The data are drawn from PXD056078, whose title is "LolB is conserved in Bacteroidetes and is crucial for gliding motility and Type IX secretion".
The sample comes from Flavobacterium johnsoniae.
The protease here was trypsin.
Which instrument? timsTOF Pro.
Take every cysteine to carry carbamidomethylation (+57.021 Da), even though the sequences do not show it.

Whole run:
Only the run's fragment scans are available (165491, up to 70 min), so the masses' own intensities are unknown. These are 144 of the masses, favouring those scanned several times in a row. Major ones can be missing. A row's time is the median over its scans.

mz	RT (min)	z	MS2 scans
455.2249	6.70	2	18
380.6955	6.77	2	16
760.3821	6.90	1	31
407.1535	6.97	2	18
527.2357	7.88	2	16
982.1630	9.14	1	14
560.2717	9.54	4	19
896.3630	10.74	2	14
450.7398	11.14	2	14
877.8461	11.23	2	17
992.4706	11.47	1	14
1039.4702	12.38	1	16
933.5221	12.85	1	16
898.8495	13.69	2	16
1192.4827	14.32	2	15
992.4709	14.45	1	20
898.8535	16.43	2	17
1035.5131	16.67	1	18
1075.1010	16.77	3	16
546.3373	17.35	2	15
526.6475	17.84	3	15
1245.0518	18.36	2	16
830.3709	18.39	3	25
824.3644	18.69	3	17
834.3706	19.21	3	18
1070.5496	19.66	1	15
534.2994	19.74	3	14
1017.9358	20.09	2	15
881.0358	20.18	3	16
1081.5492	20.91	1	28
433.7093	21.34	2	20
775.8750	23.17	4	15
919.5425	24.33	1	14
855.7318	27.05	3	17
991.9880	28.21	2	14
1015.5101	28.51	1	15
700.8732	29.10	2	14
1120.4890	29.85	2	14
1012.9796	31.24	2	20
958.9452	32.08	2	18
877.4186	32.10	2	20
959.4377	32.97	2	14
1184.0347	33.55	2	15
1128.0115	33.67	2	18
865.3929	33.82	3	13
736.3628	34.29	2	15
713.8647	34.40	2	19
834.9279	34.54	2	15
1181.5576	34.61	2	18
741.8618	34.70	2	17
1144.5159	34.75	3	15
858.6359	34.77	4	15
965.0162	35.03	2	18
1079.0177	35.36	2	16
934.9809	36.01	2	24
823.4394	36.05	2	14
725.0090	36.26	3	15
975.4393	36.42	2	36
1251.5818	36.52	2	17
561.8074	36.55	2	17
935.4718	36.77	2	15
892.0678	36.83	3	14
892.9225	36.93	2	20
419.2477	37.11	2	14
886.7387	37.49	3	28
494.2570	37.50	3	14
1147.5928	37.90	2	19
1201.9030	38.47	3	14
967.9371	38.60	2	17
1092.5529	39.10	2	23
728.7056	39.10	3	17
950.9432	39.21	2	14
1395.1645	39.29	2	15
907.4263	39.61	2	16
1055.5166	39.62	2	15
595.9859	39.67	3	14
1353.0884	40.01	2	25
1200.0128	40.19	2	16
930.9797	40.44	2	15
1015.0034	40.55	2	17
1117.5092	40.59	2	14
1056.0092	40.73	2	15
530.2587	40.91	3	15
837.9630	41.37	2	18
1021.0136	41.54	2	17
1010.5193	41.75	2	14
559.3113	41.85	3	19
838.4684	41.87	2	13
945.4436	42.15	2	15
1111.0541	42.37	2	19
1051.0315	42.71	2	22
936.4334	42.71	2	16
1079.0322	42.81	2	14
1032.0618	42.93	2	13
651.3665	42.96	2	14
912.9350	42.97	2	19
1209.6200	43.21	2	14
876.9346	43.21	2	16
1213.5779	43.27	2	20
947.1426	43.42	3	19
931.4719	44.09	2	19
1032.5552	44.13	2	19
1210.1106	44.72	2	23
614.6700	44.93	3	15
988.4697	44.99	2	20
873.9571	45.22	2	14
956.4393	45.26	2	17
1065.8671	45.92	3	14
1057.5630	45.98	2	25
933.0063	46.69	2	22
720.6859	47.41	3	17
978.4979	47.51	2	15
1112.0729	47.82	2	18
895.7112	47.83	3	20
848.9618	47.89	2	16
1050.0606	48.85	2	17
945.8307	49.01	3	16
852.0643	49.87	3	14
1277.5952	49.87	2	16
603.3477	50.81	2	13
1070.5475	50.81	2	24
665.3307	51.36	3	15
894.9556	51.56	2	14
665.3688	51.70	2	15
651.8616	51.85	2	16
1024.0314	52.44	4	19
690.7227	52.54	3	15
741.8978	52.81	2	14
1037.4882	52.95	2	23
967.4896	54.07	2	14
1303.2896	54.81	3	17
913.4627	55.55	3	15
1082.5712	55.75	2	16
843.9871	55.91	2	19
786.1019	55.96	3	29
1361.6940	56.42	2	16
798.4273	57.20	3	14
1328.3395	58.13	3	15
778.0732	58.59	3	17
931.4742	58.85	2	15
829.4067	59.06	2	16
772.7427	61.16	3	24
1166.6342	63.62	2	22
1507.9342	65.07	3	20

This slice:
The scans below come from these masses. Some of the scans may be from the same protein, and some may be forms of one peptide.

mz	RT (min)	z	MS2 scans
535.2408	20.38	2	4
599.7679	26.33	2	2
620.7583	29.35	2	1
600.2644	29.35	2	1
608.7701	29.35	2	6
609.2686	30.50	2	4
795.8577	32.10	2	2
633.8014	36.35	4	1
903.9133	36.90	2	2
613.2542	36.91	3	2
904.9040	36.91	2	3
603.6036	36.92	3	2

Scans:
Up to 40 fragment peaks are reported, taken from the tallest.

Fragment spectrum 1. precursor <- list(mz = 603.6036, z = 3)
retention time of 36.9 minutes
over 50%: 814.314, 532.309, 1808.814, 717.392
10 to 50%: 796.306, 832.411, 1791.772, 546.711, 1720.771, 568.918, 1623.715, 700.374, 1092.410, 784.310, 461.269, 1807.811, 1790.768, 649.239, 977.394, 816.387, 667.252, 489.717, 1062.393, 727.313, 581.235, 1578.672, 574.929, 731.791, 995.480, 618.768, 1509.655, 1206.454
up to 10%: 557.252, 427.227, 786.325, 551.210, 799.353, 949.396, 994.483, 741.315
Peak identities:
  461.269 y4
  532.309 y5
  717.392 y7
  832.411 y8
  995.480 y9
  427.227 b4
  667.252 b6
  814.314 b7
  977.394 b8
  1092.410 b9
  1206.454 b10
  700.374 y7-17
  649.239 b6-18
  796.306 b7-18
  786.325 a7
Best match: SPIEESFYDNAANLSK, carrying an aluminium ion in place of three protons (+23.958 Da) at an undetermined site (confidence 0.85); other (confidence 0.15)

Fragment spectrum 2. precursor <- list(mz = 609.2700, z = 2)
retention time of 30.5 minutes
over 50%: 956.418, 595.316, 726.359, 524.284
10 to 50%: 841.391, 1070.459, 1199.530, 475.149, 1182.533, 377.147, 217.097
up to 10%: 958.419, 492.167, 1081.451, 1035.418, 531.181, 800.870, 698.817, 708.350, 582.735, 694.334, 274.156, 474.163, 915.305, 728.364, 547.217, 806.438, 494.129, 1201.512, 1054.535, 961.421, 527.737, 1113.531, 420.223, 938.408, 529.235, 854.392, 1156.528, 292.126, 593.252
Peak identities:
  524.284 y4
  595.316 y5
  726.359 y6
  841.391 y7
  956.418 y8
  1070.459 y9
  377.147 b3
  492.167 b4
  420.223 y3-17
  708.350 y6-18
  938.408 y8-18
  474.163 b4-18
  475.149 b4-17
Best match: FNDN(+0.98)MASYVR (confidence 0.99)

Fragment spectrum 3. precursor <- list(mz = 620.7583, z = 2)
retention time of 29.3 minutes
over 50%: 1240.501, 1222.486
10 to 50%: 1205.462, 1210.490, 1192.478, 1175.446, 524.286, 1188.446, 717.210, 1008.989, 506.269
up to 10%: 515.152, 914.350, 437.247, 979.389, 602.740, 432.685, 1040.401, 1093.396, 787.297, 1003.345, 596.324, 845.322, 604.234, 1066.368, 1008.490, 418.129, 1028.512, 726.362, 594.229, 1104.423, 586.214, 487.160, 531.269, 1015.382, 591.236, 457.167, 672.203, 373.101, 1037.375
Peak identities:
  437.247 y3
  524.286 y4
  726.362 y6
  979.389 y8
  515.152 b4
  717.210 b6
  1066.368 b9
  506.269 y4-18
  1240.501 parent
Best match: FNDNMASYVR, carrying an aluminium ion in place of three protons (+23.958 Da) at an undetermined site (confidence 0.40); other (confidence 0.60)

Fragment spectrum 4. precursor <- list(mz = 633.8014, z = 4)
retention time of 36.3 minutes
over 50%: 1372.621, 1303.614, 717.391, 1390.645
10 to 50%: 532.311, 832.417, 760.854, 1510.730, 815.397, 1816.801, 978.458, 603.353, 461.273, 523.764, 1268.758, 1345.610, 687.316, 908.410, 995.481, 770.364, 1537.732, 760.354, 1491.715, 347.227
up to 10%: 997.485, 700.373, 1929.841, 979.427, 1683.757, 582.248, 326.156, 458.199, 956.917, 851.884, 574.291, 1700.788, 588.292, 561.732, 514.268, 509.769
Compared with scan 1, the neutral mass is about 723.39 Da heavier. The peaks in common include that scan's y4, y5, y7, y8 and y9. Moved by the same mass: that scan's b6 to 1390.645 (b12 here), b7 to 1537.732 (b13 here), b8 to 1700.788 (b14 here), b10 to 1929.841 (b16 here).
Peak identities:
  347.227 y3
  461.273 y4
  532.311 y5
  603.353 y6
  717.391 y7
  832.417 y8
  995.481 y9
  1303.614 b11
  1390.645 b12
  1537.732 b13
  1700.788 b14
  908.410 b15^2
  1929.841 b16
  700.373 y7-17
  815.397 y8-17
  978.458 y9-17
  514.268 b9-18^2
  1372.621 b12-18
  687.316 b12-17^2
  760.354 b13-18^2
  760.854 b13-17^2
  1683.757 b14-17
  956.917 b16-17^2
Best match: YSHGFRSPIEESFYDNAANLSK (confidence 0.90)

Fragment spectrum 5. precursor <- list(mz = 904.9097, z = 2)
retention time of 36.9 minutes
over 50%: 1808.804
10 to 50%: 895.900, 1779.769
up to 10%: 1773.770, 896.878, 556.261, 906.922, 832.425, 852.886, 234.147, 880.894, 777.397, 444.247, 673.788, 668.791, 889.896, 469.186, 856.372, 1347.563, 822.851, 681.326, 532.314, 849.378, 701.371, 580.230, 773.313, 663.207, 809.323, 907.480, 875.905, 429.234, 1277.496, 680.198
Peak identities:
  234.147 y2
  532.314 y5
  832.425 y8
  580.230 b5
  1277.496 b11
  444.247 y4-17
  852.886 y15-17^2
  895.900 parent-18^2
  1808.804 parent
Best match: SPIEESFYDNAANLSK, carrying an aluminium ion in place of three protons (+23.958 Da) at an undetermined site (confidence 0.40); other (confidence 0.60)

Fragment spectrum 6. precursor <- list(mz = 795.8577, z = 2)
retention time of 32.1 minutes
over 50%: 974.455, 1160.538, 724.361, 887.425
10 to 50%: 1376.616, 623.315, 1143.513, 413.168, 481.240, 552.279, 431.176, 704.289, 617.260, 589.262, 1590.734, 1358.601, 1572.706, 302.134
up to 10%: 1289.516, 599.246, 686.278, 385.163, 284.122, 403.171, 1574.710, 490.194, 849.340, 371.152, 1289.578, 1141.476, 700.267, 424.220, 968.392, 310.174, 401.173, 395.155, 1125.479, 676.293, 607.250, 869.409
Peak identities:
  310.174 y2
  424.220 y3
  481.240 y4
  552.279 y5
  623.315 y6
  724.361 y7
  887.425 y8
  974.455 y9
  1160.538 y10
  1289.578 y11
  1376.616 y12
  302.134 b3
  431.176 b4
  617.260 b5
  704.289 b6
  968.392 b8
  869.409 y8-18
  1143.513 y10-17
  1358.601 y12-18
  284.122 b3-18
  413.168 b4-18
  599.246 b5-18
  686.278 b6-18
  849.340 b7-18
  589.262 a5
  676.293 a6
  490.194 internal SEWS
Best match: DVSEWSYTAAGNYK (confidence 0.99)

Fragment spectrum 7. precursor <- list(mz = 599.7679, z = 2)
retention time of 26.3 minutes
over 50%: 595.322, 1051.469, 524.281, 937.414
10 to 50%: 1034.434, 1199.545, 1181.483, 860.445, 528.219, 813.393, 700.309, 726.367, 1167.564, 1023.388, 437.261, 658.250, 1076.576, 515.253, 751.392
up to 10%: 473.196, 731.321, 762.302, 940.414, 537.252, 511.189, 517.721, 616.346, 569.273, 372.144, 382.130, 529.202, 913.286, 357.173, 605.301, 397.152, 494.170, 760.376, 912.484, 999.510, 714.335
Relative to scan 2, the neutral mass is about 19.00 Da lighter. The peaks in common include that scan's y4, y5 and y6. Shifted by that mass: scan 2's y8 to 937.414, y9 to 1051.469.
Peak identities:
  524.281 y4
  595.322 y5
  726.367 y6
  937.414 y8
  1051.469 y9
  762.302 b7
  1034.434 y9-17
  517.721 y9-17^2
Best match: FND(-18.01)NMASYVR (confidence 0.90)

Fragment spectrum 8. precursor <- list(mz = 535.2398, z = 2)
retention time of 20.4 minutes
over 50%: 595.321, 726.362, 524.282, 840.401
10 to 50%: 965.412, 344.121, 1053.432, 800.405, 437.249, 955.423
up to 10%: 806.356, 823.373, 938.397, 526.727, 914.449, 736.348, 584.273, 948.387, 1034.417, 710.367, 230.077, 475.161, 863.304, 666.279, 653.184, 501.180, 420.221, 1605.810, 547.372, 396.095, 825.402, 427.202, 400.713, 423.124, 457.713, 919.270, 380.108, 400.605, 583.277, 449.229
Compared with scan 7, the neutral mass is about 129.06 Da lighter. The peaks in common include that scan's y4, y5 and y6.
Peak identities:
  437.249 y3
  524.282 y4
  595.321 y5
  726.362 y6
  840.401 y7
  955.423 y8
  230.077 b2
  344.121 b3
  475.161 b4
  420.221 y3-17
  823.373 y7-17
  938.397 y8-17
  526.727 parent-17^2
Best match: NDNMASYVR (confidence 0.99)

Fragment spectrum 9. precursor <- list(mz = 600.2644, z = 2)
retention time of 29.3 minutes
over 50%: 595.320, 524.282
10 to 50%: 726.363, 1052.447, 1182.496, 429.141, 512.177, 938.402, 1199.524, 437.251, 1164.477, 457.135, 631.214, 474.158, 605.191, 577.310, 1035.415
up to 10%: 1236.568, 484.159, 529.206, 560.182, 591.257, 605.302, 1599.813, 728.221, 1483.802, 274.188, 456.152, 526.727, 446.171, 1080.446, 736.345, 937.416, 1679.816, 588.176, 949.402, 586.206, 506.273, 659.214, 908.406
Against scan 7, this peptide measures about 0.99 Da heavier. The peaks in common include scan 7's y4, y5 and y6. Moved by the same mass: scan 7's y8 to 938.402, y9 to 1052.447.
Peak identities:
  274.188 y2
  437.251 y3
  524.282 y4
  595.320 y5
  726.363 y6
  938.402 y8
  1052.447 y9
  526.727 y9^2
  474.158 b4
  506.273 y4-18
  577.310 y5-18
  1035.415 y9-17
  456.152 b4-18
  457.135 b4-17
  588.176 b5-17
  659.214 b6-17
  591.257 parent-18^2
Best match: FNDN(-17.03)MASYVR (confidence 0.50); FN(-17.03)DNMASYVR (confidence 0.20); other (confidence 0.30)
Positional isomers that this scan does not fully resolve.

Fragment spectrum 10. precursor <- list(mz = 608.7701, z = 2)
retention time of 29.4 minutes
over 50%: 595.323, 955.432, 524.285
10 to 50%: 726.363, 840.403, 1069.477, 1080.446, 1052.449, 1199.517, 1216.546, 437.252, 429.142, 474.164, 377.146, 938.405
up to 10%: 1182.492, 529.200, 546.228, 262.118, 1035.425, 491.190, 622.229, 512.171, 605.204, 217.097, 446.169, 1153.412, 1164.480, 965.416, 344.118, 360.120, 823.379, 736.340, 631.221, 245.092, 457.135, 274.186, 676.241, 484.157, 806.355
Compared with scan 2, the neutral mass is about 1.00 Da lighter. The peaks in common include that scan's b3, y4, y5 and y6. Shifted by that mass: scan 2's y7 to 840.403, y8 to 955.432, y9 to 1069.477.
Peak identities:
  274.186 y2
  437.252 y3
  524.285 y4
  595.323 y5
  726.363 y6
  840.403 y7
  955.432 y8
  1069.477 y9
  262.118 b2
  377.146 b3
  491.190 b4
  622.229 b5
  823.379 y7-17
  938.405 y8-17
  1052.449 y9-17
  245.092 b2-17
  360.120 b3-17
  474.164 b4-17
  605.204 b5-17
  676.241 b6-17
  1216.546 parent
  344.118 internal NDN
Best match: FNDNMASYVR (confidence 0.99)

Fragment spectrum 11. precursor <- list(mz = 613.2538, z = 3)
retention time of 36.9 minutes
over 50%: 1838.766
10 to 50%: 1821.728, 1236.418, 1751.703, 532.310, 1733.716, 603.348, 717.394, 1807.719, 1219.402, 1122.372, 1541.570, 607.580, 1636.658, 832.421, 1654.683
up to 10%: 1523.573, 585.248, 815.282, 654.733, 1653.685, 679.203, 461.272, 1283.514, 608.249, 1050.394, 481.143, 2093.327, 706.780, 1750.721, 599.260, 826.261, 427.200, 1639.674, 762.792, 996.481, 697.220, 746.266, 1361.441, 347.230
Relative to scan 1, this peptide measures about 28.95 Da heavier. The peaks in common include scan 1's y4, y5, y7 and y8.
Peak identities:
  347.230 y3
  461.272 y4
  532.310 y5
  603.348 y6
  717.394 y7
  832.421 y8
  1653.685 y14
  1750.721 y15
  1523.573 y13-17
  1636.658 y14-17
  1733.716 y15-17
  607.580 parent-17^3
  1654.683 y14+i
Best match: SPIEESFYDNAANLSK plus an iron(III) ion in place of three protons (+52.911 Da), site not determined (confidence 0.90)

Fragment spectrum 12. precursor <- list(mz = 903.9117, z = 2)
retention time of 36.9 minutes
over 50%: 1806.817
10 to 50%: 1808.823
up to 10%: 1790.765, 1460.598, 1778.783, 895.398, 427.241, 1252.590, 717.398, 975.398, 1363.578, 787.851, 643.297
Peak identities:
  717.398 y7
  643.297 b6
  1460.598 b13
  1363.578 y12-17
  895.398 parent-17^2
  1806.817 parent
Best match: SPIEESFYDNAANLSK with a sodium ion in place of a proton (+21.982 Da) (unlocalised) (confidence 0.40); other (confidence 0.60)

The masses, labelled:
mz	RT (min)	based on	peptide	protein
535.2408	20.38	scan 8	NDNMASYVR	Outer membrane receptor proteins, mostly Fe transport (A0A1M5H4G5)
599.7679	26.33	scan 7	FND(-18.01)NMASYVR	Outer membrane receptor proteins, mostly Fe transport (A0A1M5H4G5)
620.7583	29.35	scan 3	FNDNMASYVR + an aluminium ion in place of three protons (+23.958 Da) (site open) (only a guess)	Outer membrane receptor proteins, mostly Fe transport (A0A1M5H4G5), if the peptide is right
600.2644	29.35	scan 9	FNDN(-17.03)MASYVR (uncertain)	Outer membrane receptor proteins, mostly Fe transport (A0A1M5H4G5), if the peptide is right
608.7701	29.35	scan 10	FNDNMASYVR	Outer membrane receptor proteins, mostly Fe transport (A0A1M5H4G5)
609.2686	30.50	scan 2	FNDN(+0.98)MASYVR	Outer membrane receptor proteins, mostly Fe transport (A0A1M5H4G5)
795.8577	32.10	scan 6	DVSEWSYTAAGNYK	Outer membrane receptor proteins, mostly Fe transport (A0A1M5H4G5)
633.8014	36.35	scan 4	YSHGFRSPIEESFYDNAANLSK	Outer membrane receptor proteins, mostly Fe transport (A0A1M5H4G5)
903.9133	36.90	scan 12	SPIEESFYDNAANLSK plus a sodium ion in place of a proton (+21.982 Da), site not determined (only a guess)	Outer membrane receptor proteins, mostly Fe transport (A0A1M5H4G5), if the peptide is right
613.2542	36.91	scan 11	SPIEESFYDNAANLSK, carrying an iron(III) ion in place of three protons (+52.911 Da) at an undetermined site	Outer membrane receptor proteins, mostly Fe transport (A0A1M5H4G5)
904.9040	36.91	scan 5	SPIEESFYDNAANLSK and an aluminium ion in place of three protons (+23.958 Da), position not fixed by the fragments (only a guess)	Outer membrane receptor proteins, mostly Fe transport (A0A1M5H4G5), if the peptide is right
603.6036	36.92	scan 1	SPIEESFYDNAANLSK and an aluminium ion in place of three protons (+23.958 Da), position not fixed by the fragments	Outer membrane receptor proteins, mostly Fe transport (A0A1M5H4G5)

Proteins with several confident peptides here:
- Scans 1, 2, 4, 6, 7, 8, 10 and 11: 5 peptides of Outer membrane receptor proteins, mostly Fe transport (SAMN05444388_101690, A0A1M5H4G5). These scans cover residues 625-670 of its 879 residues. Scans 3, 5, 9 and 12 may belong here too.